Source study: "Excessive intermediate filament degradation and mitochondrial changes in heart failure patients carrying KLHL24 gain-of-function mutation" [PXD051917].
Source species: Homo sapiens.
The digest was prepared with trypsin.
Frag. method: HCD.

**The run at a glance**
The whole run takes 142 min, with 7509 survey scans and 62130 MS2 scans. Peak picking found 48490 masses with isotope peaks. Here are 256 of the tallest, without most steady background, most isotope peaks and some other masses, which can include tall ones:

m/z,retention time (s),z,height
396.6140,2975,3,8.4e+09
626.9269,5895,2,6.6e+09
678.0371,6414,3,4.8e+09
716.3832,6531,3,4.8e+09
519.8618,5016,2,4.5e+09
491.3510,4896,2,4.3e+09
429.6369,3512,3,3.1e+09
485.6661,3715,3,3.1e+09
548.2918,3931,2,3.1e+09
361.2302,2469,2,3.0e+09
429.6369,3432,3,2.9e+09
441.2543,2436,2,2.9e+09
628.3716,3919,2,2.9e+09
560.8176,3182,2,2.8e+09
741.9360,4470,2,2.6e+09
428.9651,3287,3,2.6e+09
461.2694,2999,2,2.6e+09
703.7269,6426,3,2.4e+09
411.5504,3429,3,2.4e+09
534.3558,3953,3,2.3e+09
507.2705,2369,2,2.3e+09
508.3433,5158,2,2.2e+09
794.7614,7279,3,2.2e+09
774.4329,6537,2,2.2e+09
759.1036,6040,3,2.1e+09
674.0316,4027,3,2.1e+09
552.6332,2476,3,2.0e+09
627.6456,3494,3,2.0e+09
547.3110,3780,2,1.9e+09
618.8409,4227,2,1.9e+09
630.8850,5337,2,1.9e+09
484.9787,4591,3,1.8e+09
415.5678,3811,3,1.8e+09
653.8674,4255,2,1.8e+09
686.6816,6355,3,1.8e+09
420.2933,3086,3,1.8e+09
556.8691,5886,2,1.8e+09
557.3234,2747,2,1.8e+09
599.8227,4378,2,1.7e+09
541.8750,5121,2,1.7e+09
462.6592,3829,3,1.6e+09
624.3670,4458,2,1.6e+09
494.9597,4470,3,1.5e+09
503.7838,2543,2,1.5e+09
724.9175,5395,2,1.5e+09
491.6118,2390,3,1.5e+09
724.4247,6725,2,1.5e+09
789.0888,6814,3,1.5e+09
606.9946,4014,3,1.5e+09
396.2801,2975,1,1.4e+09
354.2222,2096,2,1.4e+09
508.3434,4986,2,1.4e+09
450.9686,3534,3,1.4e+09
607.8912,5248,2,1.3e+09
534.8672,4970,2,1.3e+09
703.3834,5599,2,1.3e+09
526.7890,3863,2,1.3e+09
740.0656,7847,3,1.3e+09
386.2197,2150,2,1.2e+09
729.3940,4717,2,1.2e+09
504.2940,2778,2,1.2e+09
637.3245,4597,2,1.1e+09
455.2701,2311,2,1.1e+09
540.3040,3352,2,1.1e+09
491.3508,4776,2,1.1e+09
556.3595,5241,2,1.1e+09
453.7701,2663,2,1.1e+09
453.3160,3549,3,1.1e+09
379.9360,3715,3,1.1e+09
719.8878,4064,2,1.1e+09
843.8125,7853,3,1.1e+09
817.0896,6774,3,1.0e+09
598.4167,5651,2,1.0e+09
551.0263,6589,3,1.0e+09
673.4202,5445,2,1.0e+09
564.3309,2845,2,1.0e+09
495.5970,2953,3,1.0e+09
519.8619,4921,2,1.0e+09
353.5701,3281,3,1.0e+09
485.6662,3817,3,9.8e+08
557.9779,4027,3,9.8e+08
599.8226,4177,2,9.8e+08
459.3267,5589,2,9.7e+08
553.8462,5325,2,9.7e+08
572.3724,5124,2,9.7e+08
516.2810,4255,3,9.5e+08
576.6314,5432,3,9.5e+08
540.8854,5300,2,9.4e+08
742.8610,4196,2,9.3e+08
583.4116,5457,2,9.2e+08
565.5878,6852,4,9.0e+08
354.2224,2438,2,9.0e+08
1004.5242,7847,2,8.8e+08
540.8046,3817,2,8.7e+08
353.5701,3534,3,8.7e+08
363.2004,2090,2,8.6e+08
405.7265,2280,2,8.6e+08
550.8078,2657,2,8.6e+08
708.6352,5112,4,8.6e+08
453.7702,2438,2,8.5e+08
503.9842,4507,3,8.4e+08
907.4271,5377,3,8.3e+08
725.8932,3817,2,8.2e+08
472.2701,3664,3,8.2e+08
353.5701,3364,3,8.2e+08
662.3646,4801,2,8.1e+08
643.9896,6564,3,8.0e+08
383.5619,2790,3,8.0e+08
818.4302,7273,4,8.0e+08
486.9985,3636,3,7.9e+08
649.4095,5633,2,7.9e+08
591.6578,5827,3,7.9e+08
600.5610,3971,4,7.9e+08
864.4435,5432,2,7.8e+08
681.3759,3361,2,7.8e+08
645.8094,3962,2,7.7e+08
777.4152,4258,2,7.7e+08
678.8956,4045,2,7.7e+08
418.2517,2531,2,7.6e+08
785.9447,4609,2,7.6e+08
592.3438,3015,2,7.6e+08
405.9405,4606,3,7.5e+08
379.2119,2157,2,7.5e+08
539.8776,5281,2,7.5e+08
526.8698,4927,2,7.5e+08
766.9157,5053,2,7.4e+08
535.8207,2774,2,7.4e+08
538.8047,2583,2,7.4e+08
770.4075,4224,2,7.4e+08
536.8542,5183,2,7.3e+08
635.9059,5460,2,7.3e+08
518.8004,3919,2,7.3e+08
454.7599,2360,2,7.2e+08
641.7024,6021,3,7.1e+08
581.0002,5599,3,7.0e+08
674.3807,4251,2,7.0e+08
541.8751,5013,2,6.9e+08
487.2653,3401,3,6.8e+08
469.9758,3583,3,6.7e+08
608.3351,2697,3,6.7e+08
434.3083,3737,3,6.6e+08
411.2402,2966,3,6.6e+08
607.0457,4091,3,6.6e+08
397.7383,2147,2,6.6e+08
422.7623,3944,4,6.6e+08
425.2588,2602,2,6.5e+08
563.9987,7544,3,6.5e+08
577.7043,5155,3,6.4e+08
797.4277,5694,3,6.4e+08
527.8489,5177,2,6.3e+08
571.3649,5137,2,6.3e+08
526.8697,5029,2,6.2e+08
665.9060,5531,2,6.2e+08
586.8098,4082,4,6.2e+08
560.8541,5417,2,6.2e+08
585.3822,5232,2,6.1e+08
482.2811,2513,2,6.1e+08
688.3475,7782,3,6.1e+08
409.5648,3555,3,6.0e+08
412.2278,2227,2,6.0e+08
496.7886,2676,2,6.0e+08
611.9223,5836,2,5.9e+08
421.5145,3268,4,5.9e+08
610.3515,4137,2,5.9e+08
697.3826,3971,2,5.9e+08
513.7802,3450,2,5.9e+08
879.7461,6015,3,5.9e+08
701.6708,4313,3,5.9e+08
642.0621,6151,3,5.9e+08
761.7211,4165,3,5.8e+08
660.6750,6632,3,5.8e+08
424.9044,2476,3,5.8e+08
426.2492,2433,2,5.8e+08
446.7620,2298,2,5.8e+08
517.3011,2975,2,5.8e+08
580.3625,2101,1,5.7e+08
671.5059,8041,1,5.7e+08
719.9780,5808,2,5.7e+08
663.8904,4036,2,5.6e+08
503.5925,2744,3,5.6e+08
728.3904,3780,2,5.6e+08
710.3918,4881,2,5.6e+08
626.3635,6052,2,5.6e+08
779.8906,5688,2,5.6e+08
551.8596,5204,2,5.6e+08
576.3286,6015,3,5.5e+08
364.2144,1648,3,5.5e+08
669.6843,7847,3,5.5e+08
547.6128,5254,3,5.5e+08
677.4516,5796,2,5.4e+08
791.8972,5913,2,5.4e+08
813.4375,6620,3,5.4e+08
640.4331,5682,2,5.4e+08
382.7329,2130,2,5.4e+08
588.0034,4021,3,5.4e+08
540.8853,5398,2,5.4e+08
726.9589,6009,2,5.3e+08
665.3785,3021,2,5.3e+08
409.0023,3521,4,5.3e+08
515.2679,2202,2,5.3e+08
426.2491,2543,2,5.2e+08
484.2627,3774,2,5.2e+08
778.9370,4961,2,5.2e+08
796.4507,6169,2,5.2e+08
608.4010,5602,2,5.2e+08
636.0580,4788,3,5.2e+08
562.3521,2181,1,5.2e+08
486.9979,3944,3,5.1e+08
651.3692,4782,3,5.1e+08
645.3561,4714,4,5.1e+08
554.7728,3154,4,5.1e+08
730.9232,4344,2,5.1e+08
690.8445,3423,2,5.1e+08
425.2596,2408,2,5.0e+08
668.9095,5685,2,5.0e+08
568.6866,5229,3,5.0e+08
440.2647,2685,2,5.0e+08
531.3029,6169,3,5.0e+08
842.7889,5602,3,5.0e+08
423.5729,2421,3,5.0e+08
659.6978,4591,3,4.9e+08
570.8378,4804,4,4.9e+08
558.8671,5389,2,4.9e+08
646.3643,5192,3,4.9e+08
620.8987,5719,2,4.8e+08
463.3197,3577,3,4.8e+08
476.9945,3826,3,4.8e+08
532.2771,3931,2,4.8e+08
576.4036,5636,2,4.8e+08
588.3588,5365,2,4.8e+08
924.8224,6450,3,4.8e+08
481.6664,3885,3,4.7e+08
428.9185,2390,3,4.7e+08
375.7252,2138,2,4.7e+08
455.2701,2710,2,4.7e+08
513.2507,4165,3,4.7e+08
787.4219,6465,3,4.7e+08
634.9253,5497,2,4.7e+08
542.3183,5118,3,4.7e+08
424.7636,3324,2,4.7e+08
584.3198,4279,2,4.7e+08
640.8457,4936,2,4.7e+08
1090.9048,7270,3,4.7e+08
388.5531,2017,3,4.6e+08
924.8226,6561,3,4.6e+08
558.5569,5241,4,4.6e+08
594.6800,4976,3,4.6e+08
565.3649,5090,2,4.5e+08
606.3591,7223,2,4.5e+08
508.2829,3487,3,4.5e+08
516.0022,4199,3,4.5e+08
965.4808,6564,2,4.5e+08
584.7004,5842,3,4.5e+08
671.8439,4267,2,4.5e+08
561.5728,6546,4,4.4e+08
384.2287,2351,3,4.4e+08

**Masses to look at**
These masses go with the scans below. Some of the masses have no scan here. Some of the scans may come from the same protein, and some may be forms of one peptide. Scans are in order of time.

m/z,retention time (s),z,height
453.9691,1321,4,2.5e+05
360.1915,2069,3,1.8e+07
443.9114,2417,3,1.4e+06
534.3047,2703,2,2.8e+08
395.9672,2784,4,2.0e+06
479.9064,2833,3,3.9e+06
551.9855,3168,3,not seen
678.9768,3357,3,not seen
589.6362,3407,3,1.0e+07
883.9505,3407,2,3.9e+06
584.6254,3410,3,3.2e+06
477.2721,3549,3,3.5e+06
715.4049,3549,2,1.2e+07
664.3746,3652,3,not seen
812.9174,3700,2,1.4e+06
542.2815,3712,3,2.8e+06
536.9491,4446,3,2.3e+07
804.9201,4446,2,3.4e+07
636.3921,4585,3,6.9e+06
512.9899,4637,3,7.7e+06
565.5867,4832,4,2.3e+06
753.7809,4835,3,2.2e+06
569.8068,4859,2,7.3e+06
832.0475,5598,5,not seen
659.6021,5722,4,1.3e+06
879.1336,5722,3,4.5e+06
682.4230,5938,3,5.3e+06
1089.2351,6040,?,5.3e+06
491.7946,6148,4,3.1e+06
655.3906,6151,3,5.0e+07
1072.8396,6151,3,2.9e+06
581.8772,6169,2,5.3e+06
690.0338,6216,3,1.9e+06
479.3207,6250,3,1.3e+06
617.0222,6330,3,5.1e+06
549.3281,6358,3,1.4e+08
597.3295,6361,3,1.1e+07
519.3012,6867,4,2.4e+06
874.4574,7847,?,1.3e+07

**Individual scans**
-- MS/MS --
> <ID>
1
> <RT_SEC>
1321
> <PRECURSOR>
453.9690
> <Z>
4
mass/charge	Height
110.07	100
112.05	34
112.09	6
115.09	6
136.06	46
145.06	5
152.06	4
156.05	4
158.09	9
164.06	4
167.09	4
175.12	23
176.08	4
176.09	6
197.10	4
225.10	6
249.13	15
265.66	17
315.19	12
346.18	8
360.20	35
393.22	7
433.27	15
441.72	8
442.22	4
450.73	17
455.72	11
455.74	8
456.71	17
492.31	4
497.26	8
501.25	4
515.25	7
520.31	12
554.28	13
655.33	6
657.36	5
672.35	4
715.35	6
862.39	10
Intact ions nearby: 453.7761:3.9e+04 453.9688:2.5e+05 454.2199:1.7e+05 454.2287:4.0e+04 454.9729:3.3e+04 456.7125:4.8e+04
Candidate sequences:
  [TMTpro]-QSHQDEETGHGQR (0.99)
Source protein: Sarcoplasmic reticulum histidine-rich calcium-binding protein (HRC, P23327)
Explained peaks: immonium H (110.07), y3 (360.20), y1 (175.12), b5^2+ (450.73), y4^2+ (249.13), b1 (433.27), y5 (554.28), b2 (520.31), y1-NH3 (158.09), y4 (497.26), b5-H2O^2+ (441.72), b6^2+ (515.25), b4^2+ (393.22), SH internal (225.10), y6 (655.33), immonium R-NH3 (112.09), b3 (657.36), SH-CO internal (197.10), b5-NH3^2+ (442.22), a2 (492.31)

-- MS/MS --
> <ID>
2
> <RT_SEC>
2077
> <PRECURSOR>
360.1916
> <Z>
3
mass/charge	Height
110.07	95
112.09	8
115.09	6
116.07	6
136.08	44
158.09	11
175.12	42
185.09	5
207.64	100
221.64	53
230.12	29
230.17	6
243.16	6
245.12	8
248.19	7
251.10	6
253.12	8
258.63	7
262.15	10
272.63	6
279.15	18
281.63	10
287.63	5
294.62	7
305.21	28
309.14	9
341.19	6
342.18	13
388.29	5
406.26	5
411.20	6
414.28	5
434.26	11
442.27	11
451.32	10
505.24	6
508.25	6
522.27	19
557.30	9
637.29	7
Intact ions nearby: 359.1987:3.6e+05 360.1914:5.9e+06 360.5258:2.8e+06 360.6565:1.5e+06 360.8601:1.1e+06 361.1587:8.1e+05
Candidate sequences:
  [TMTpro]-C[Carbamidomethyl]GDAVPR (0.30)
Source protein: Placenta growth factor (PGF, P49763), if the peptide is right
Explained peaks: y4^2+ (221.64), y1 (175.12), whole tag (305.21), b2 (522.27), y5^2+ (279.15), y4 (442.27), y1-NH3 (158.09), y5 (557.30), immonium R-NH3 (112.09), b3 (637.29)

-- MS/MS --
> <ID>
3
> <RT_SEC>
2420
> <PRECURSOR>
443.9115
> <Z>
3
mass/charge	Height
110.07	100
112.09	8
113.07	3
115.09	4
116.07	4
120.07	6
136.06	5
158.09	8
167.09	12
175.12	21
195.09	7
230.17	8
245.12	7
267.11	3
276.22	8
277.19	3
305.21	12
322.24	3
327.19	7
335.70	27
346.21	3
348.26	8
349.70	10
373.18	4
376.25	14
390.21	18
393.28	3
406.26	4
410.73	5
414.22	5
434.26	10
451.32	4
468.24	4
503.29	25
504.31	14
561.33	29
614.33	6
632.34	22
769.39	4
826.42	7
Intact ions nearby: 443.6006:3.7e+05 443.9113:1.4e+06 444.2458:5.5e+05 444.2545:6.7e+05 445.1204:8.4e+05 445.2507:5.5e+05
Candidate sequences:
  [TMTpro]-AQGHELGASR (0.99)
Source protein: Choline dehydrogenase, mitochondrial (CHDH, Q8NE62)
Explained peaks: immonium H (110.07), b3 (561.33), y5 (503.29), y6 (632.34), y1 (175.12), y4 (390.21), b2 (504.31), b1 (376.25), whole tag (305.21), GH-CO internal (167.09), b4^2+ (349.70), immonium R-NH3 (112.09), y1-NH3 (158.09), a1 (348.26), GH internal (195.09), y8 (826.42), y2-NH3 (245.12), y6-H2O (614.33), b5^2+ (414.22), y7 (769.39), y4-NH3 (373.18), HE internal (267.11)

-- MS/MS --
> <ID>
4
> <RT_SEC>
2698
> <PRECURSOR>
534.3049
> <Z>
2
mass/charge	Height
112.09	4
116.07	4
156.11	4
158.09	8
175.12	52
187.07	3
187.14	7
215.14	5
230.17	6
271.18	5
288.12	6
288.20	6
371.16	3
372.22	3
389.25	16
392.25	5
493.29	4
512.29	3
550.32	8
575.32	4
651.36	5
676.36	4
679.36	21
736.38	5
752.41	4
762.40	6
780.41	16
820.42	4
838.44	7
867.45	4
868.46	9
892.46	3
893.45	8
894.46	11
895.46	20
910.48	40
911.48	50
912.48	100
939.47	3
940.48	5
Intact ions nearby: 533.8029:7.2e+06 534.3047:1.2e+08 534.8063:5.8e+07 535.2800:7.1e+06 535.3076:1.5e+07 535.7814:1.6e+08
Candidate sequences:
  [TMTpro]-STGETIR (0.99)
Source protein: T-complex protein 1 subunit alpha (TCP1, P17987)
Explained peaks: y1 (175.12), b4 (679.36), y3 (389.25), b5 (780.41), y1-NH3 (158.09), b3 (550.32), TGE internal (288.12), y2 (288.20), b5-H2O (762.40), y2-NH3 (271.18), b1 (392.25), a4 (651.36), immonium R-NH3 (112.09), b2 (493.29), y5 (575.32), y6 (676.36), a5 (752.41), y3-NH3 (372.22)

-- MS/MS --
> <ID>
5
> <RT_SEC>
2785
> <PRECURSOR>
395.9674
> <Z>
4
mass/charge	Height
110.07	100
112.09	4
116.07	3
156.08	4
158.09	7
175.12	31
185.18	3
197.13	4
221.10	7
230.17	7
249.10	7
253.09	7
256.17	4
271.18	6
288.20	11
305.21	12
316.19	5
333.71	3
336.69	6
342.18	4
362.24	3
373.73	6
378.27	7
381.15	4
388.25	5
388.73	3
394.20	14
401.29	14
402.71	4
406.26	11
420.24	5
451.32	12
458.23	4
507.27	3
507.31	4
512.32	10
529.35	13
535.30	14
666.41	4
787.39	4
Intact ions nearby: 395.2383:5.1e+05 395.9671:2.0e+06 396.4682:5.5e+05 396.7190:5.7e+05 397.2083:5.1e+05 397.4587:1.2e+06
Candidate sequences:
  [TMTpro]-TEHDQHQLLR (0.99)
Source protein: G patch domain-containing protein 2 (GPATCH2, Q9NW75)
Explained peaks: immonium H (110.07), y1 (175.12), b2 (535.30), b4^2+ (394.20), y3 (401.29), y4 (529.35), whole tag (305.21), y2 (288.20), b1 (406.26), y4-NH3 (512.32), a1 (378.27), y1-NH3 (158.09), HD internal (253.09), y2-NH3 (271.18), b3^2+ (336.69), y5 (666.41), immonium R-NH3 (112.09), b4 (787.39), a2 (507.31), HDQ internal (381.15), b5^2+ (458.23), y5^2+ (333.71)

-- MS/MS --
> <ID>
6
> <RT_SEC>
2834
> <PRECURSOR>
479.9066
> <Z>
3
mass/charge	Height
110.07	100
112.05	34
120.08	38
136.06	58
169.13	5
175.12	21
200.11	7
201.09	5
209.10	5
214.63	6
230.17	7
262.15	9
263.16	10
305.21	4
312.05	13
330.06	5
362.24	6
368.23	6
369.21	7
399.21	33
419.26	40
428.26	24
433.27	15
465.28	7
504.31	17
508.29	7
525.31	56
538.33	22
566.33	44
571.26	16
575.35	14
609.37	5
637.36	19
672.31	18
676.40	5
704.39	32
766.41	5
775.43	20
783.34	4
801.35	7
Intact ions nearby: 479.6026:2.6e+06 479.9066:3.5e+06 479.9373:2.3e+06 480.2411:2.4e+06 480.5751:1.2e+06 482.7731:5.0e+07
Candidate sequences:
  [TMTpro]-GGFAETGDHSR (0.99)
Source protein: G patch domain-containing protein 2 (GPATCH2, Q9NW75)
Explained peaks: immonium H (110.07), b3 (566.33), b2 (419.26), immonium F (120.08), y3 (399.21), a3 (538.33), y1 (175.12), b4 (637.36), y6 (672.31), y5 (571.26), y2 (262.15), y7 (801.35), y3^2+ (200.11), b1 (362.24), b5 (766.41), AE internal (201.09), a4 (609.37), y7-H2O (783.34), whole tag (305.21)
Looks chimeric with: [TMTpro]-QAAEAHPPVGR (3+), giving y4 (428.26), b2 (504.31), y5 (525.31), b3 (575.35), b4 (704.39), b5 (775.43)

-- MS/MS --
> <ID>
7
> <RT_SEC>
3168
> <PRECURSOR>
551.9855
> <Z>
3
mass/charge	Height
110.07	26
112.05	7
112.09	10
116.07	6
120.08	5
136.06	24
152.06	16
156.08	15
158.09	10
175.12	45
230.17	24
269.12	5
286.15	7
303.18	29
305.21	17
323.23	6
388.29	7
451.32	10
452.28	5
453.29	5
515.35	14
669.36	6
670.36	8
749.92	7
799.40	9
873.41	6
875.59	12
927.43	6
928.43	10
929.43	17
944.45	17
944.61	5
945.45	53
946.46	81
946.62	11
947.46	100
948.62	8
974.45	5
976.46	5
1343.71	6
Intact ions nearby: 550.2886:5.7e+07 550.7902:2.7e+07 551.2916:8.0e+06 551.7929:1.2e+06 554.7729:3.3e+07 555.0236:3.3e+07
Candidate sequences: none found

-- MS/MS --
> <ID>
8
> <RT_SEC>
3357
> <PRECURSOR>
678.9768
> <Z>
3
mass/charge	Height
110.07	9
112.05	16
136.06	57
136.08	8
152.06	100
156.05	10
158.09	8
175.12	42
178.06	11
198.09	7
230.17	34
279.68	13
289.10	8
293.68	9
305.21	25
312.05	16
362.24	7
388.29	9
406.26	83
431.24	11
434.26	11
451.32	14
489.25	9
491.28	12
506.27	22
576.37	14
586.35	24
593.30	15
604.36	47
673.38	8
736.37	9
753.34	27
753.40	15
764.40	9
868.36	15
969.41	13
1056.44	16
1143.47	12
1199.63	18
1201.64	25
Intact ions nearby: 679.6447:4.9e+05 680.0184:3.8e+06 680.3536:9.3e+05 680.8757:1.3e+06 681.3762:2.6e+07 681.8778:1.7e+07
Candidate sequences:
  [TMTpro]-TPTC[Carbamidomethyl]QSSTDC[Carbamidomethyl]SPYAR (0.99)
Source protein: Kinesin-like protein KIF20A (KIF20A, O95235)
Explained peaks: b1 (406.26), b3 (604.36), y1 (175.12), y6 (753.34), whole tag (305.21), b3-H2O (586.35), y4 (506.27), y9 (1056.44), y7 (868.36), y5 (593.30), a3 (576.37), y8 (969.41), y10 (1143.47), b4 (764.40), y4-NH3 (489.25), y1-NH3 (158.09), C[Carbamidomethyl]Q internal (289.10), immonium Y (136.08)

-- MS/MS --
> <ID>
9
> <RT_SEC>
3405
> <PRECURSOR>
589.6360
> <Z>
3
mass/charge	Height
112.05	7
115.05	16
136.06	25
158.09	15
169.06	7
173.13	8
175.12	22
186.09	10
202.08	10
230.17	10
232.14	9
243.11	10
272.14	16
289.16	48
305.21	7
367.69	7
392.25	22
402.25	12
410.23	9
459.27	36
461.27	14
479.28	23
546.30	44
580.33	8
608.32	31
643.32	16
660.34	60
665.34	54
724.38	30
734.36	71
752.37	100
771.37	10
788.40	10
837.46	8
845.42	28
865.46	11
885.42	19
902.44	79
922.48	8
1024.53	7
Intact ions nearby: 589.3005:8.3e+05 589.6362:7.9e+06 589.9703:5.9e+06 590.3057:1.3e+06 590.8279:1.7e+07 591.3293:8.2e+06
Candidate sequences:
  [TMTpro]-SSEGSLGGQNSGIGGR (0.99)
Source protein: LIM domain-containing protein 1 (LIMD1, Q9UGP4)
Explained peaks: b5 (752.37), y10 (902.44), b5-H2O (734.36), y7 (660.34), b4 (665.34), y3 (289.16), y6 (546.30), y5 (459.27), b3 (608.32), a5 (724.38), y9 (845.42), b2 (479.28), y1 (175.12), b1 (392.25), y10-NH3 (885.42), GG internal (115.05), y7-NH3 (643.32), y3-NH3 (272.14), y1-NH3 (158.09), b2-H2O (461.27), y4 (402.25), b6 (865.46), y8-NH3 (771.37), y8 (788.40), QN internal (243.11), GQ internal (186.09), NS internal (202.08), y2 (232.14), a6 (837.46), b7 (922.48), a3 (580.33), whole tag (305.21)

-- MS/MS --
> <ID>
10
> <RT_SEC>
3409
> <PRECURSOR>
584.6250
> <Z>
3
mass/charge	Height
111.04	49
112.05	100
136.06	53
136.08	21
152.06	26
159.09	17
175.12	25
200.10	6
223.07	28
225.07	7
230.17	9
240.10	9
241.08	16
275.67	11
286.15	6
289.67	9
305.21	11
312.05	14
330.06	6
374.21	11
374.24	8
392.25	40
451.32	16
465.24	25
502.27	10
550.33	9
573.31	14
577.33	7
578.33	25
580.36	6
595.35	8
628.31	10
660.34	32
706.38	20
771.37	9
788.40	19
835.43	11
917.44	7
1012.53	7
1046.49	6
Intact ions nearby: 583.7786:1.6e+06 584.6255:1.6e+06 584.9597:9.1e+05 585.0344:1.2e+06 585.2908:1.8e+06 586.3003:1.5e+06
Candidate sequences:
  [TMTpro]-SWQEEQSAQAQR (0.99)
Source protein: Calcium-binding and coiled-coil domain-containing protein 1 (CALCOCO1, Q9P1Z2)
Explained peaks: b1 (392.25), y6 (660.34), y1 (175.12), b2 (578.33), b3 (706.38), y7 (788.40), immonium W (159.09), y5 (573.31), y3 (374.21), whole tag (305.21), b4 (835.43), y4 (502.27), a2 (550.33), y7-NH3 (771.37), y8 (917.44), y9 (1046.49), y2-NH3 (286.15)

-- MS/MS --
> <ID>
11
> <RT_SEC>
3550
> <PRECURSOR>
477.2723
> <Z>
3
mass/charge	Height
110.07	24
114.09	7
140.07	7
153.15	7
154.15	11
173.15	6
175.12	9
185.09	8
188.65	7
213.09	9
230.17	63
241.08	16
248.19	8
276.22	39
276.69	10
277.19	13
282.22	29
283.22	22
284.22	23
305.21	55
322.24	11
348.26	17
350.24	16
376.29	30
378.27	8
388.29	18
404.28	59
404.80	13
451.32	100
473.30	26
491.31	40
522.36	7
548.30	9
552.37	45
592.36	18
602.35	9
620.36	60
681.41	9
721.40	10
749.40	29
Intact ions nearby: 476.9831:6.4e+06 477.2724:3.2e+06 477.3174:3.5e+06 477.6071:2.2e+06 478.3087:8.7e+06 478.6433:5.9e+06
Candidate sequences:
  [TMTpro]-VSEEETK[TMTpro] (0.98)
Source protein: Protein NOXP20 (FAM114A1, Q8IWE2)
Explained peaks: y1 (451.32), b3 (620.36), b1 (404.28), whole tag (305.21), y2 (552.37), b2 (491.31), a1 (376.29), b4 (749.40), b2-H2O (473.30), a3 (592.36), a4 (721.40), y2^2+ (276.69), b3-H2O (602.35), y3 (681.41)

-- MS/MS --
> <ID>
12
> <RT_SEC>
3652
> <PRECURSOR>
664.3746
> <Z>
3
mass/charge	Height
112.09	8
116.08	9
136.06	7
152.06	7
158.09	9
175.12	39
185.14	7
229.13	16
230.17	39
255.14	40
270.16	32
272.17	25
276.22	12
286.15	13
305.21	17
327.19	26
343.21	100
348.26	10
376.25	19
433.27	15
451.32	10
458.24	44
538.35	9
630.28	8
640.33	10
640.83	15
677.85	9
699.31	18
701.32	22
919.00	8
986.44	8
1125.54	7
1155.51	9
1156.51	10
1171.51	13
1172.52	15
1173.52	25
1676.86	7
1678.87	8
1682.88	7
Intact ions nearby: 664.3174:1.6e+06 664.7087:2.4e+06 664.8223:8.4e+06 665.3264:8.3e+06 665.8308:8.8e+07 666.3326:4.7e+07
Candidate sequences:
  [TMTpro]-EK[TMTpro]EDEDVSK[TMTpro] (0.90)
Source protein: Sarcoplasmic reticulum histidine-rich calcium-binding protein (HRC, P23327)
Explained peaks: whole tag (305.21), y1 (451.32), b6^2+ (677.85), y2 (538.35), y7 (1125.54)

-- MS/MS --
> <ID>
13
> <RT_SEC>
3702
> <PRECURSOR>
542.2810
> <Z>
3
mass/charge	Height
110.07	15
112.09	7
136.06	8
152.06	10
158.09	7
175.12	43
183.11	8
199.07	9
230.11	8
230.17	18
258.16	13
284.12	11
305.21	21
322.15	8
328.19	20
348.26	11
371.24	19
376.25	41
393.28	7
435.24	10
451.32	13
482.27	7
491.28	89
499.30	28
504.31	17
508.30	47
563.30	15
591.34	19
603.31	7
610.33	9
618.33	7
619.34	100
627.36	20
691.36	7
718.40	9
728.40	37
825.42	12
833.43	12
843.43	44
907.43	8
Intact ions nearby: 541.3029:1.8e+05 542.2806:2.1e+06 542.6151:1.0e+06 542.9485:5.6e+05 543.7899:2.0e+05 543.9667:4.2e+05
Candidate sequences:
  [TMTpro]-ADQVDTQQLM[Oxidation]R (0.99)
Source protein: EH domain-containing protein 4 (EHD4, Q9H223)
Explained peaks: b3 (619.34), b2 (491.28), y7-CH4SO (843.43), y1 (175.12), b1 (376.25), y6-CH4SO (728.40), y4-CH4SO (499.30), whole tag (305.21), y5-CH4SO (627.36), y3-CH4SO (371.24), a3 (591.34), y4 (563.30), y2-CH4SO (258.16), b5 (833.43), a1 (348.26), y3 (435.24), b4 (718.40), y2 (322.15), y7 (907.43), TQ internal (230.11), y1-NH3 (158.09), immonium R-NH3 (112.09), y5 (691.36)

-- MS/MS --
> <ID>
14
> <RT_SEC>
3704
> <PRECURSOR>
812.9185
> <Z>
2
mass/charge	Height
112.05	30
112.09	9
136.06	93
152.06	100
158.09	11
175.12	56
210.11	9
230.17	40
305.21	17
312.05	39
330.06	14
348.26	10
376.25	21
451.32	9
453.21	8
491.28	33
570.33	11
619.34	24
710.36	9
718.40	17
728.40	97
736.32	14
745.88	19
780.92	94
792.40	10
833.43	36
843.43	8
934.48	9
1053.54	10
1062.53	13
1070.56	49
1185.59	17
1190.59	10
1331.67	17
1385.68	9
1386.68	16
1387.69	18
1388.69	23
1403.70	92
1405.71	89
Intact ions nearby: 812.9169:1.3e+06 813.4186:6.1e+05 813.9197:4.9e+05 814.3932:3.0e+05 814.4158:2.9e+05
Same neutral mass as scan 13, at another charge and at about the same time. Shared peaks include that scan's b1, b2, b3, b4, b5 and y1.
Candidate sequences:
  [TMTpro]-ADQVDTQQLM[Oxidation]R (0.99)
Source protein: EH domain-containing protein 4 (EHD4, Q9H223)
Explained peaks: y6-CH4SO (728.40), prec-CH4SO^2+ (780.92), y1 (175.12), y9-CH4SO (1070.56), b5 (833.43), b2 (491.28), b3 (619.34), b1 (376.25), b4 (718.40), y10-CH4SO (1185.59), whole tag (305.21), b7 (1062.53), y1-NH3 (158.09), y6 (792.40), a1 (348.26), b8 (1190.59), b6 (934.48), immonium R-NH3 (112.09), y7-CH4SO (843.43)

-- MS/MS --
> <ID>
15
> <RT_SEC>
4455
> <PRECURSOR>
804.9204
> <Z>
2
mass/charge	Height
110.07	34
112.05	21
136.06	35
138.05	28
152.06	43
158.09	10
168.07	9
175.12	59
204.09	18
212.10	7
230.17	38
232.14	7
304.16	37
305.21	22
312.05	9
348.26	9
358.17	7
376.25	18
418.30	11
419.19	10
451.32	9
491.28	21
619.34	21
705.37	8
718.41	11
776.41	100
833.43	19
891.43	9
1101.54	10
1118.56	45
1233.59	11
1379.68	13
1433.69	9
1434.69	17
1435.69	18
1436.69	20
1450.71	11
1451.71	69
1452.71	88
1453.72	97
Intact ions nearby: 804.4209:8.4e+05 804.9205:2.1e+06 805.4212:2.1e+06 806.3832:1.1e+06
Compared with scan 13, this peptide measures about 15.99 Da lighter. Recurring here: scan 13's b1, b2, b3, b4, b5 and y1. Moved by the same mass: scan 13's y7 to 891.43.
Candidate sequences:
  [TMTpro]-ADQVDTQQLMR (0.99)
Source protein: EH domain-containing protein 4 (EHD4, Q9H223)
Explained peaks: y6 (776.41), y1 (175.12), y9 (1118.56), whole tag (305.21), b2 (491.28), b3 (619.34), b5 (833.43), b1 (376.25), y10 (1233.59), b4 (718.41), y9-NH3 (1101.54), y1-NH3 (158.09), a1 (348.26), y7 (891.43), TQQ internal (358.17)

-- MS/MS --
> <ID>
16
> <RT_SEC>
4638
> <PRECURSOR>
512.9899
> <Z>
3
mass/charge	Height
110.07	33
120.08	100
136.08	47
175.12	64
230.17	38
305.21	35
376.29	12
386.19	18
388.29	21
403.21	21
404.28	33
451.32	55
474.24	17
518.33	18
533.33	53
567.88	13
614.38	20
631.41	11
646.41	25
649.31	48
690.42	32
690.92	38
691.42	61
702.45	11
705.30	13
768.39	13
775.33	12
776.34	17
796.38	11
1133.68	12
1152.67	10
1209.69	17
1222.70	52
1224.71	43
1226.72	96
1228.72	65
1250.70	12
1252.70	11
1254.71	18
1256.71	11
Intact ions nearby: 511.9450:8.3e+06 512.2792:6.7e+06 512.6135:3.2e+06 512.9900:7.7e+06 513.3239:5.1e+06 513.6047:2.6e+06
Candidate sequences:
  [TMTpro]-VNLAK[TMTpro]PMR (0.99)
Source protein: Peptidyl-prolyl cis-trans isomerase E (PPIE, Q9UNP9)
Explained peaks: y1 (175.12), whole tag (305.21), b1 (404.28), y3 (403.21), b3-NH3 (614.38), y3-NH3 (386.19), b2 (518.33), b5^2+ (567.88), y7 (1133.68), a1 (376.29), b4 (702.45), b3 (631.41)

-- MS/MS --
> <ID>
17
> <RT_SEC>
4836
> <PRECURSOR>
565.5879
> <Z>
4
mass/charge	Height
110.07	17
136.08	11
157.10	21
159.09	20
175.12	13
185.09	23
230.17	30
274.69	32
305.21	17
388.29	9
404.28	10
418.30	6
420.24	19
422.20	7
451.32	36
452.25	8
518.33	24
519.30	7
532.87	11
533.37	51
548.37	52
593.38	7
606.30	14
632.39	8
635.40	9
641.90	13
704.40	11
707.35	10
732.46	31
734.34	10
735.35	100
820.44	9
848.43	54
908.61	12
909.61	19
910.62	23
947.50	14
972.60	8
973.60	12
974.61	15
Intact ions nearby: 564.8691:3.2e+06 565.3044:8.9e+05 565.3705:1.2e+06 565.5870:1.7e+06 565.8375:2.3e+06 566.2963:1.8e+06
Candidate sequences:
  [TMTpro]-VNWATTPSSQK[TMTpro]K[TMTpro] (0.99)
Source protein: Nucleolysin TIAR (TIAL1, Q01085) (or a close relative)
Explained peaks: y1 (451.32), b2 (518.33), immonium W (159.09), whole tag (305.21), y6^2+ (641.90), b3 (704.40), b1 (404.28), y5^2+ (593.38)

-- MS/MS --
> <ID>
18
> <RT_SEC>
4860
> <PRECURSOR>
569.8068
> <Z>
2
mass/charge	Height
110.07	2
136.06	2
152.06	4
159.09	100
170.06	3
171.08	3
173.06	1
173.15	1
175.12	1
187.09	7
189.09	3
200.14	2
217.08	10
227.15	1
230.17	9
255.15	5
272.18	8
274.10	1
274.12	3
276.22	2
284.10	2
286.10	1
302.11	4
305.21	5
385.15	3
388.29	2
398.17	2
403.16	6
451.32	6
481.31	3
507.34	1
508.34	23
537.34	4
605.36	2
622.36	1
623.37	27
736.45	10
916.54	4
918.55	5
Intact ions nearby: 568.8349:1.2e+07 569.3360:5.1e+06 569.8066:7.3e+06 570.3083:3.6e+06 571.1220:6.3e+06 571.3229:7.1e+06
Candidate sequences:
  TDWLDGK[TMTpro] (0.98)
Source protein: Peptidyl-prolyl cis-trans isomerase E (PPIE, Q9UNP9) (or a close relative)
Explained peaks: immonium W (159.09), y3 (623.37), y2 (508.34), b2 (217.08), y4 (736.45), y1 (451.32), b3 (403.16), whole tag (305.21), DW internal (302.11), a2 (189.09), DW-CO internal (274.12), b3-H2O (385.15), y3-H2O (605.36), DG internal (173.06)

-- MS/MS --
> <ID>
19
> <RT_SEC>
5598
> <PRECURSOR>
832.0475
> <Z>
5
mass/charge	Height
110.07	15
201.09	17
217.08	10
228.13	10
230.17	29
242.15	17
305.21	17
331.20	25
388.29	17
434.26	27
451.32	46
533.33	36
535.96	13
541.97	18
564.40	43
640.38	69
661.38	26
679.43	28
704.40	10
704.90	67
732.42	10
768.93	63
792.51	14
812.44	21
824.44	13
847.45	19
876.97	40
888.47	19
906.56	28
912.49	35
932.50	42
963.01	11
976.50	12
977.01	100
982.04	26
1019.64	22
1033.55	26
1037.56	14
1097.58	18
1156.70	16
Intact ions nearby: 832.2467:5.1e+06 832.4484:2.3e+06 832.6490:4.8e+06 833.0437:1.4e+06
Candidate sequences:
  [TMTpro]-EVQADK[TMTpro]EQSEAELQVAQQENHHLNLDLK[TMTpro] (0.99)
Source protein: Calcium-binding and coiled-coil domain-containing protein 1 (CALCOCO1, Q9P1Z2)
Explained peaks: b12^2+ (977.01), b6^2+ (640.38), b7^2+ (704.90), b8^2+ (768.93), y1 (451.32), y2 (564.40), y13^2+ (932.50), b10^2+ (876.97), b2 (533.33), b11^2+ (912.49), y3 (679.43), y5 (906.56), b1 (434.26), y14^2+ (982.04), b3 (661.38), b13^2+ (1033.55), y6 (1019.64), b9^2+ (812.44), b5 (847.45), y12-NH3^2+ (888.47), b14^2+ (1097.58), EA internal (201.09), LQ internal (242.15), whole tag (305.21), y7 (1156.70), immonium H (110.07), y4 (792.51), y15-NH3^2+ (1037.56), y11-NH3^2+ (824.44), SE internal (217.08), b4 (732.42), VQ internal (228.13), y9^2+ (704.40)

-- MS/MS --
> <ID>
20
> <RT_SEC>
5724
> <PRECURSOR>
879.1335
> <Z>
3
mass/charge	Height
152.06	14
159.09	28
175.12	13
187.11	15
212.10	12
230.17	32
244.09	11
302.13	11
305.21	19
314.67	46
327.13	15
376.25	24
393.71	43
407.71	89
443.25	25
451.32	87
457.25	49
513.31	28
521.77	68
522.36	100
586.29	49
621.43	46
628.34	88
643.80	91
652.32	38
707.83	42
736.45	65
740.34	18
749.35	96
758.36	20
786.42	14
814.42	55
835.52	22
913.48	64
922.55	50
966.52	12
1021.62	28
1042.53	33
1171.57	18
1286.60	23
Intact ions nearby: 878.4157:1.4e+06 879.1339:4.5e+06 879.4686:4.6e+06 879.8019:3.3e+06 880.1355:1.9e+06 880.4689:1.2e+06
Candidate sequences:
  [TMTpro]-AHDWVEEDQTVVSVDVAK[TMTpro] (0.99)
Source protein: Protein NOXP20 (FAM114A1, Q8IWE2)
Explained peaks: y2 (522.36), b10-H2O^2+ (749.35), b8^2+ (643.80), b4^2+ (407.71), b3 (628.34), y1 (451.32), b6^2+ (521.77), y4 (736.45), b5 (913.48), b4 (814.42), y6 (922.55), b7^2+ (586.29), b5^2+ (457.25), b3^2+ (314.67), y3 (621.43), b9^2+ (707.83), b6 (1042.53), immonium W (159.09), y7 (1021.62), b2 (513.31), b1 (376.25), b8 (1286.60), y5 (835.52), b10^2+ (758.36), whole tag (305.21), b7 (1171.57), VS internal (187.11), a4 (786.42), DQ internal (244.09), SVD internal (302.13)

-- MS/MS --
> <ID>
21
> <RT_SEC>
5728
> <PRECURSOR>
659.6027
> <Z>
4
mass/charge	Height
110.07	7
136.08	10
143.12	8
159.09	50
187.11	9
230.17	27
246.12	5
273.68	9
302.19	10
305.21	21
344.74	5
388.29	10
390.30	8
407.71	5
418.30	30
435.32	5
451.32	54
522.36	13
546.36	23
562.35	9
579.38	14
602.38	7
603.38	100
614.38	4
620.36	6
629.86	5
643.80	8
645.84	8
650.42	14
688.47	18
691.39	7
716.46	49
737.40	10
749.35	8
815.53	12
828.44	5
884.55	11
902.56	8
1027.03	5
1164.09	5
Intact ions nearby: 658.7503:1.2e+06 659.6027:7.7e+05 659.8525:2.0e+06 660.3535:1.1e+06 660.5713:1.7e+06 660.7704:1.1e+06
The same neutral mass as scan 20, at another charge and at about the same time. Recurring here: scan 20's b4^2+, b8^2+, y1 and y2.
Candidate sequences:
  [TMTpro]-AHDWVEEDQTVVSVDVAK[TMTpro] (0.60)
Source protein: Protein NOXP20 (FAM114A1, Q8IWE2), if the peptide is right
Explained peaks: y1 (451.32), immonium W (159.09), whole tag (305.21), y2 (522.36), b10-H2O^2+ (749.35), b8^2+ (643.80), immonium H (110.07), y9-H2O^2+ (602.38), b4^2+ (407.71)

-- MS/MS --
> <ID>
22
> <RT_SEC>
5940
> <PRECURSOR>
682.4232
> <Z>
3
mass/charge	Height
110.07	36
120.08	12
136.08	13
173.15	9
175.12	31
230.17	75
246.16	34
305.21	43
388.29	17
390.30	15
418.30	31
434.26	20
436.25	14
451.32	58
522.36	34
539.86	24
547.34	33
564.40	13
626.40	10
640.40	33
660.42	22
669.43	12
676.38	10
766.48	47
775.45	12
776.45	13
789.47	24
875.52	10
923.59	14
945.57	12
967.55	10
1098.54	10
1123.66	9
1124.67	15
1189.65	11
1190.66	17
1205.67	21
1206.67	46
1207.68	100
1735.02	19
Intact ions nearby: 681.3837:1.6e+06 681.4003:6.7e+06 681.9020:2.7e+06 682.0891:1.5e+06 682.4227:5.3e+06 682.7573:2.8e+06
Candidate sequences:
  [TMTpro]-LK[TMTpro]IDSNPFAK[TMTpro] (0.99)
Source protein: T-box transcription factor TBX20 (TBX20, Q9UMR3)
Explained peaks: y1 (451.32), y4 (766.48), whole tag (305.21), y2 (522.36), b6^2+ (640.40), b1 (418.30), b9-NH3^2+ (789.47), b4^2+ (539.86), a1 (390.30), immonium F (120.08), y3 (669.43), y6 (967.55)

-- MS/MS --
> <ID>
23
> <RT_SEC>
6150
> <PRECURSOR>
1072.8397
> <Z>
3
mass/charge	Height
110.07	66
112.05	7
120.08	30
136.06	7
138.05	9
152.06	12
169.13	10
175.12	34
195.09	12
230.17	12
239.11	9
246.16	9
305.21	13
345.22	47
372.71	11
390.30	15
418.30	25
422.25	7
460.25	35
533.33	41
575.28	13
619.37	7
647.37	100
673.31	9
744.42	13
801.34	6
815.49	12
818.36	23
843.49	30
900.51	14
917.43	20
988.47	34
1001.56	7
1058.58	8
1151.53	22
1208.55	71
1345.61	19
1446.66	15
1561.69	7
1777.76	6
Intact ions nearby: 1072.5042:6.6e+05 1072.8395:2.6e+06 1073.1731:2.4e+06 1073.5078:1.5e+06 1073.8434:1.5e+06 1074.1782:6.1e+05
Candidate sequences:
  [TMTpro]-IDNPVGTGFSFTDDTHGYAVNEDDVAR (0.99)
Source protein: Probable serine carboxypeptidase CPVL (CPVL, Q9H3G5)
Explained peaks: b3 (647.37), y11 (1208.55), immonium H (110.07), y3 (345.22), b2 (533.33), y4 (460.25), y9 (988.47), y1 (175.12), b5 (843.49), immonium F (120.08), b1 (418.30), y7 (818.36), y10 (1151.53), y8 (917.43), y12 (1345.61), y13 (1446.66), a1 (390.30), b6 (900.51), b4 (744.42), y5 (575.28), whole tag (305.21), HG internal (195.09), a5 (815.49), y12^2+ (673.31), y2 (246.16), TH internal (239.11), b8 (1058.58), b7 (1001.56), y14 (1561.69), a3 (619.37), y7-NH3 (801.34), y16 (1777.76)

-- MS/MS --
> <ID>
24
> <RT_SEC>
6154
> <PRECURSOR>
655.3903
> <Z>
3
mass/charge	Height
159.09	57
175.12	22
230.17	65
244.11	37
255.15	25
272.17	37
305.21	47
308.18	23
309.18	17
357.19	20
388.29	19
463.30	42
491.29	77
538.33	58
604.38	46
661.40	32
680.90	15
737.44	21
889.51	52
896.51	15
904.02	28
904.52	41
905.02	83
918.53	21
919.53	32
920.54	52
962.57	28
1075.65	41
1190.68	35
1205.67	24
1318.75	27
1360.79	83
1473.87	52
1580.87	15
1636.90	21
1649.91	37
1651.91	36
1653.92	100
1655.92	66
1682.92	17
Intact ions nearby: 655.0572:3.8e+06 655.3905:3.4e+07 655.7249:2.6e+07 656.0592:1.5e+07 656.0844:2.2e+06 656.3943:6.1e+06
Candidate sequences:
  [TMTpro]-WIGLDLSNGK[TMTpro]PR (0.99)
Source protein: T-complex protein 1 subunit alpha (TCP1, P17987)
Explained peaks: y10 (1360.79), b1 (491.29), y7^2+ (538.33), immonium W (159.09), y11 (1473.87), b5 (889.51), whole tag (305.21), b2 (604.38), a1 (463.30), y7 (1075.65), y2 (272.17), y8 (1190.68), b3 (661.40), y6 (962.57), y2-NH3 (255.15), y1 (175.12), y11^2+ (737.44), y10^2+ (680.90)

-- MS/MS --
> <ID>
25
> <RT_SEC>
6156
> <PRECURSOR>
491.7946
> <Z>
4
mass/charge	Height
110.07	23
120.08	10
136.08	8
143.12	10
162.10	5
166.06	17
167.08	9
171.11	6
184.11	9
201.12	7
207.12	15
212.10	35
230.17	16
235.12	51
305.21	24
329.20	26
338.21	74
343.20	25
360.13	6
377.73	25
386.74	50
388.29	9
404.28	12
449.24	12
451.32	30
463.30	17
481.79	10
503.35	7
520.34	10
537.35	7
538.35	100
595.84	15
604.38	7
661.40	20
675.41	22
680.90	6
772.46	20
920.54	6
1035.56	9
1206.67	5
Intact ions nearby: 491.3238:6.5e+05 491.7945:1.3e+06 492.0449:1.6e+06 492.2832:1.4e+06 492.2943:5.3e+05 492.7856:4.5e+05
Same neutral mass as scan 24, in a different charge state and at about the same time. Recurring here: scan 24's b2, b3 and y10^2+.
Candidate sequences:
  [TMTpro]-WIGLDLSNGK[TMTpro]PR (0.90)
Source protein: T-complex protein 1 subunit alpha (TCP1, P17987)
Explained peaks: whole tag (305.21), b3 (661.40), a1 (463.30), y8^2+ (595.84), y6^2+ (481.79), b2 (604.38), y10^2+ (680.90)

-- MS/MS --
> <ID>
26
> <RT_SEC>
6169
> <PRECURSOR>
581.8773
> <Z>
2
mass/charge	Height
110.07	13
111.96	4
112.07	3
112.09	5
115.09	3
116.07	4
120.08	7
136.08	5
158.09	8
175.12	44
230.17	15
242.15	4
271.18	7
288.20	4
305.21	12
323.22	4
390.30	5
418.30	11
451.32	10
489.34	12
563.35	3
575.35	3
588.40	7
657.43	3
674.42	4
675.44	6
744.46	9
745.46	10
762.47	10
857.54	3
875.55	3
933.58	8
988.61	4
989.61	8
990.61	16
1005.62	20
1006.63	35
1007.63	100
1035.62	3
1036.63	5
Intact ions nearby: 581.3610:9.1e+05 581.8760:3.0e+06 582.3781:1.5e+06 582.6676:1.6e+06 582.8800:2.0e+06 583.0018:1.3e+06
Candidate sequences:
  [TMTpro]-LAVSSLLR (0.99)
Source protein: Protein MON2 homolog (MON2, Q7Z3U7)
Explained peaks: y1 (175.12), b2 (489.34), whole tag (305.21), b1 (418.30), b5 (762.47), y7 (745.46), b5-H2O (744.46), y1-NH3 (158.09), y2-NH3 (271.18), b3 (588.40), b4 (675.44), immonium R-NH3 (112.09), a1 (390.30), y6 (674.42), y2 (288.20), b6-H2O (857.54), y5 (575.35), b6 (875.55), b4-H2O (657.43)

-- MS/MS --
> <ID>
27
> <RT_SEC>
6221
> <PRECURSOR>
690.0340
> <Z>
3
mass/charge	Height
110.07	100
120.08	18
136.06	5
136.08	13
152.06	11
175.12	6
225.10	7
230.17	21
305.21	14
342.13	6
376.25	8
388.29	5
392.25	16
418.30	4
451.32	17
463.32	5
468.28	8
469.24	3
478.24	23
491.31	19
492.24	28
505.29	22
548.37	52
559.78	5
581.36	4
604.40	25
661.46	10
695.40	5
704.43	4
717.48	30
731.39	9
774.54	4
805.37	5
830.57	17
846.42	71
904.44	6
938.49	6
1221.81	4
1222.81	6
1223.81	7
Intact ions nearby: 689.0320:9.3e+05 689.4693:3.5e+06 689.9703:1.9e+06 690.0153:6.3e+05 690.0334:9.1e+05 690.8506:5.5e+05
Candidate sequences:
  [TMTpro]-YINENLIVN[Deamidated]TDELGR (0.80)
Source protein: T-complex protein 1 subunit alpha (TCP1, P17987), if the peptide is right
Explained peaks: whole tag (305.21), immonium Y (136.08), b1 (468.28), b5 (938.49), y1 (175.12), y8 (904.44), b3 (695.40), y7 (805.37), b2 (581.36)

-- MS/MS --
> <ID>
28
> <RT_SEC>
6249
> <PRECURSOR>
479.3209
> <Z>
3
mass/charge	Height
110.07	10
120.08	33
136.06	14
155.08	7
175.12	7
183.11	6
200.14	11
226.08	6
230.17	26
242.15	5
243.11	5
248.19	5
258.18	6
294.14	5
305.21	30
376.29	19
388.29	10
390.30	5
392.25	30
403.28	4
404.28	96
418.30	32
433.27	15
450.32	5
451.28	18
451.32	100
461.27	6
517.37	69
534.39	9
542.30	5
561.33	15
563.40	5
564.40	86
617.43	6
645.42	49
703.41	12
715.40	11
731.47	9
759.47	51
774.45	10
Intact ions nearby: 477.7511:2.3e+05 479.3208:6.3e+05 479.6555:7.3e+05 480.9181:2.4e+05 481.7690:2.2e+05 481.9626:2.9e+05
Candidate sequences:
  [TMTpro]-VLQNIIK[TMTpro] (0.99)
Source protein: Protein MON2 homolog (MON2, Q7Z3U7)
Explained peaks: y1 (451.32), b1 (404.28), y2 (564.40), b2 (517.37), b4 (759.47), b3 (645.42), whole tag (305.21), a1 (376.29), a4 (731.47), a3 (617.43), LQ internal (242.15), QN internal (243.11)

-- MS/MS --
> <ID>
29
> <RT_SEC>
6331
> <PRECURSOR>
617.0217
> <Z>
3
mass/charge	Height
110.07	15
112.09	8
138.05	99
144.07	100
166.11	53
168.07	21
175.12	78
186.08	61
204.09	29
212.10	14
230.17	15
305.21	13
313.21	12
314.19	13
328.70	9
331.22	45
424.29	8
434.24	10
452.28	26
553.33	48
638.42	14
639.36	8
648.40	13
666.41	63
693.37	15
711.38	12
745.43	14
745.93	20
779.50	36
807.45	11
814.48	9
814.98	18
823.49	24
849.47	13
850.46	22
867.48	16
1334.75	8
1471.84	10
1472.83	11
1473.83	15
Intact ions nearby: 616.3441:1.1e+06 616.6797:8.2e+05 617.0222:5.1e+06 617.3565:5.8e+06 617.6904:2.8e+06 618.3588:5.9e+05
Candidate sequences:
  [TMTpro]-FT[Glycan:O-HexNAc1]IIPNPLDRR (0.90)
Source protein: Sarcoplasmic reticulum histidine-rich calcium-binding protein (HRC, P23327)
Explained peaks: oxonium HexNAc fragment (144.07), oxonium HexNAc fragment (138.05), y1 (175.12), b3 (666.41), oxonium HexNAc-H2O (186.08), y2^2+ (166.11), b2 (553.33), y2 (331.22), b4 (779.50), oxonium HexNAc (204.09), b1 (452.28), Y0^2+ (823.49), y7-NH3 (850.46), oxonium HexNAc-2H2O (168.07), y7 (867.48), PNPLDR internal (693.37), a3 (638.42), PN internal (212.10), b3-H2O (648.40), y7-H2O (849.47), y2-NH3 (314.19), whole tag (305.21), y2-H2O (313.21), y7^2+ (434.24), y5^2+ (328.70), a1 (424.29), y5-NH3 (639.36), immonium R-NH3 (112.09)

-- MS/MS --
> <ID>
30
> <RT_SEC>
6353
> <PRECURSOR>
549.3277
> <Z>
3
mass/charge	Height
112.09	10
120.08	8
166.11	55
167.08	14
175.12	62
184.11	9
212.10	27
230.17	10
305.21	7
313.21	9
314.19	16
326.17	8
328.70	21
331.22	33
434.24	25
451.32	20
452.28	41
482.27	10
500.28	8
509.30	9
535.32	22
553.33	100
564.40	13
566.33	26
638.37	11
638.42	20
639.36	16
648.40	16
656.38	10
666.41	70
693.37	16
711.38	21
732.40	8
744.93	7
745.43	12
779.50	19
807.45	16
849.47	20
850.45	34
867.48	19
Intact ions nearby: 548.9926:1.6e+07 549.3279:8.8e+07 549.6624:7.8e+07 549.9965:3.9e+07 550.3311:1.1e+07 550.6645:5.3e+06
Candidate sequences:
  [TMTpro]-FTIIPNPLDRR (0.99)
Source protein: Sarcoplasmic reticulum histidine-rich calcium-binding protein (HRC, P23327)
Explained peaks: b2 (553.33), b3 (666.41), y1 (175.12), y2^2+ (166.11), b1 (452.28), y7-NH3 (850.45), y2 (331.22), PN internal (212.10), y7^2+ (434.24), b2-H2O (535.32), y5^2+ (328.70), y7-H2O (849.47), a3 (638.42), b4 (779.50), y7 (867.48), y5-NH3 (639.36), b3-H2O (648.40), PNPLDR internal (693.37), y2-NH3 (314.19), y5-H2O (638.37), y8-NH3^2+ (482.27), immonium R-NH3 (112.09), y5 (656.38), PN-CO internal (184.11), y2-H2O (313.21), PLD internal (326.17), immonium F (120.08), whole tag (305.21)

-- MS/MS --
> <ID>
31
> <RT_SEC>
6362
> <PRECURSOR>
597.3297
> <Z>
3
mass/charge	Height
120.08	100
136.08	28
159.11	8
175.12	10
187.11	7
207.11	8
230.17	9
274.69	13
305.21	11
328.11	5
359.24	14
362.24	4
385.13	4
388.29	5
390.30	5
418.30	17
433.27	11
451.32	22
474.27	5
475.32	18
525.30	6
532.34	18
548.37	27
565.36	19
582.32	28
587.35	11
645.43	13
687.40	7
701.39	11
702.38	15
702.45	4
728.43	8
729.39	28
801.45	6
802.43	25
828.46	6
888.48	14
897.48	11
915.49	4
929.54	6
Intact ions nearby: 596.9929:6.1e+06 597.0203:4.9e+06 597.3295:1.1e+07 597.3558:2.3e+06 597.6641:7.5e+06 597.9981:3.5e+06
Candidate sequences:
  [TMTpro]-GYGFVSFYNK[TMTpro] (0.99)
Source protein: Nucleolysin TIAR (TIAL1, Q01085)
Explained peaks: immonium F (120.08), immonium Y (136.08), b3 (582.32), b4 (729.39), y1 (451.32), y2 (565.36), a4 (701.39), whole tag (305.21), b6-H2O (897.48), VS-CO internal (159.11), y3 (728.43), VS internal (187.11), b5 (828.46), b2 (525.30), b1 (362.24), b6 (915.49)

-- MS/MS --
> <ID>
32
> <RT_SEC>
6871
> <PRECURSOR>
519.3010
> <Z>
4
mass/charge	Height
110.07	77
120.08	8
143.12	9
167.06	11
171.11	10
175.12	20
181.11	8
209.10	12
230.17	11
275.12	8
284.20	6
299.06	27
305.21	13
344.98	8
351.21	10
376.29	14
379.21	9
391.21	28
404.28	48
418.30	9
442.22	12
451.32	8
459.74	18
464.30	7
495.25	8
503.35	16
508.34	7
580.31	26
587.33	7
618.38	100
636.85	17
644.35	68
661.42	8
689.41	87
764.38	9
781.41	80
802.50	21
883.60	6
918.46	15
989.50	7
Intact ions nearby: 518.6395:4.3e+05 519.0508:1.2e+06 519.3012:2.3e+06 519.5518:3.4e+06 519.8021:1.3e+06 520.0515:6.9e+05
Candidate sequences:
  [TMTpro]-VVDAILGLAHHGNGQLR (0.99)
Source protein: Probable cysteine--tRNA ligase, mitochondrial (CARS2, Q9HA77)
Explained peaks: b3 (618.38), b4 (689.41), y7 (781.41), immonium H (110.07), y6 (644.35), b1 (404.28), y7^2+ (391.21), y11^2+ (580.31), b5 (802.50), y1 (175.12), y8^2+ (459.74), y12^2+ (636.85), b2 (503.35), y8 (918.46), a1 (376.29), whole tag (305.21), AH internal (209.10), LG internal (171.11), LG-CO internal (143.12), GLAH internal (379.21), y7-NH3 (764.38), AH-CO internal (181.11), a4 (661.42), HH internal (275.12), y9^2+ (495.25), y5 (587.33), y9 (989.50), ILG internal (284.20)

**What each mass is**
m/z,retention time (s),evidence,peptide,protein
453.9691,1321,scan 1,[TMTpro]-QSHQDEETGHGQR,HRC
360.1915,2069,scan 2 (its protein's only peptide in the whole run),[TMTpro]-C[Carbamidomethyl]GDAVPR (only a guess),"PGF, if the peptide is right (rests on one peptide)"
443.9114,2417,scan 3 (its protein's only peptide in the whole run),[TMTpro]-AQGHELGASR,CHDH (rests on one peptide)
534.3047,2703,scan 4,[TMTpro]-STGETIR,TCP1
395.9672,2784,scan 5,[TMTpro]-TEHDQHQLLR,GPATCH2
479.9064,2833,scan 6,[TMTpro]-GGFAETGDHSR,GPATCH2
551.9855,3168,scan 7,not assigned,-
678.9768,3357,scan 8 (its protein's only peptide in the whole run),[TMTpro]-TPTC[Carbamidomethyl]QSSTDC[Carbamidomethyl]SPYAR,KIF20A (rests on one peptide)
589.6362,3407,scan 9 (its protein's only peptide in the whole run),[TMTpro]-SSEGSLGGQNSGIGGR,LIMD1 (rests on one peptide)
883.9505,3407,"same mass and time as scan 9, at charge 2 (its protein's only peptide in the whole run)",[TMTpro]-SSEGSLGGQNSGIGGR,LIMD1 (rests on one peptide)
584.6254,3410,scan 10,[TMTpro]-SWQEEQSAQAQR,CALCOCO1
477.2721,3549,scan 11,[TMTpro]-VSEEETK[TMTpro],FAM114A1
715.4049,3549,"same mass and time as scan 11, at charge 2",[TMTpro]-VSEEETK[TMTpro],FAM114A1
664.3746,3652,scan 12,[TMTpro]-EK[TMTpro]EDEDVSK[TMTpro],HRC
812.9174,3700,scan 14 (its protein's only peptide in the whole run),[TMTpro]-ADQVDTQQLM[Oxidation]R,EHD4 (rests on one peptide)
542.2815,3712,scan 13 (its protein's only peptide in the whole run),[TMTpro]-ADQVDTQQLM[Oxidation]R,EHD4 (rests on one peptide)
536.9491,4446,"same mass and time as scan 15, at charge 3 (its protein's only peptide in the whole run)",[TMTpro]-ADQVDTQQLMR,EHD4 (rests on one peptide)
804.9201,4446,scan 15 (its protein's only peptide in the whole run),[TMTpro]-ADQVDTQQLMR,EHD4 (rests on one peptide)
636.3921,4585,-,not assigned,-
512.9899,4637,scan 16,[TMTpro]-VNLAK[TMTpro]PMR,PPIE
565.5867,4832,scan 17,[TMTpro]-VNWATTPSSQK[TMTpro]K[TMTpro],TIAL1 (or a close relative)
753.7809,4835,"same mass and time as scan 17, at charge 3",[TMTpro]-VNWATTPSSQK[TMTpro]K[TMTpro],TIAL1 (or a close relative)
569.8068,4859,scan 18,TDWLDGK[TMTpro],PPIE (or a close relative)
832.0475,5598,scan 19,[TMTpro]-EVQADK[TMTpro]EQSEAELQVAQQENHHLNLDLK[TMTpro],CALCOCO1
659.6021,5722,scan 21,[TMTpro]-AHDWVEEDQTVVSVDVAK[TMTpro] (uncertain),"FAM114A1, if the peptide is right"
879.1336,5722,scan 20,[TMTpro]-AHDWVEEDQTVVSVDVAK[TMTpro],FAM114A1
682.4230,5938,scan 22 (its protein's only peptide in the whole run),[TMTpro]-LK[TMTpro]IDSNPFAK[TMTpro],TBX20 (rests on one peptide)
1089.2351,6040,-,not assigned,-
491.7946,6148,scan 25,[TMTpro]-WIGLDLSNGK[TMTpro]PR,TCP1
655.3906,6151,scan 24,[TMTpro]-WIGLDLSNGK[TMTpro]PR,TCP1
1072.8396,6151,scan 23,[TMTpro]-IDNPVGTGFSFTDDTHGYAVNEDDVAR,CPVL
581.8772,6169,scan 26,[TMTpro]-LAVSSLLR,MON2
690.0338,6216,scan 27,[TMTpro]-YINENLIVN[Deamidated]TDELGR (uncertain),"TCP1, if the peptide is right"
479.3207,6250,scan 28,[TMTpro]-VLQNIIK[TMTpro],MON2
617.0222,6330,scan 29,[TMTpro]-FT[Glycan:O-HexNAc1]IIPNPLDRR,HRC
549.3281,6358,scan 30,[TMTpro]-FTIIPNPLDRR,HRC
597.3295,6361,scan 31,[TMTpro]-GYGFVSFYNK[TMTpro],TIAL1
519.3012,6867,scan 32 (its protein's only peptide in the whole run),[TMTpro]-VVDAILGLAHHGNGQLR,CARS2 (rests on one peptide)
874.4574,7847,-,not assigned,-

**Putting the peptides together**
- Scans 1, 12, 29 and 30: 3 peptides of Sarcoplasmic reticulum histidine-rich calcium-binding protein (HRC, P23327). These scans cover residues 89-97, 443-455 and 584-594 of its 699 residues.
- Scans 4, 24 and 25: 2 peptides of T-complex protein 1 subunit alpha (TCP1, P17987). These scans cover residues 12-18 and 485-496 of its 556 residues. Scan 27 may belong here too.
- Scans 5 and 6: 2 peptides of G patch domain-containing protein 2 (GPATCH2, Q9NW75). These scans cover residues 45-55 and 398-407 of its 528 residues.
- Scans 10 and 19: 2 peptides of Calcium-binding and coiled-coil domain-containing protein 1 (CALCOCO1, Q9P1Z2). These scans cover residues 274-301 and 305-316 of its 691 residues.
- Scans 11 and 20: 2 peptides of Protein NOXP20 (FAM114A1, Q8IWE2). These scans cover residues 392-416 of its 563 residues. Scan 21 may belong here too.
- Scans 16 and 18: 2 peptides of Peptidyl-prolyl cis-trans isomerase E (PPIE, Q9UNP9). These scans cover residues 79-86 and 255-261 of its 301 residues. 1 of the peptides could also come from a close relative.
- Scans 17 and 31: 2 peptides of Nucleolysin TIAR (TIAL1, Q01085). These scans cover residues 80-91 and 139-148 of its 375 residues. 1 of the peptides could also come from a close relative.
- Scans 26 and 28: 2 peptides of Protein MON2 homolog (MON2, Q7Z3U7). These scans cover residues 1435-1441 and 1461-1468 of its 1717 residues.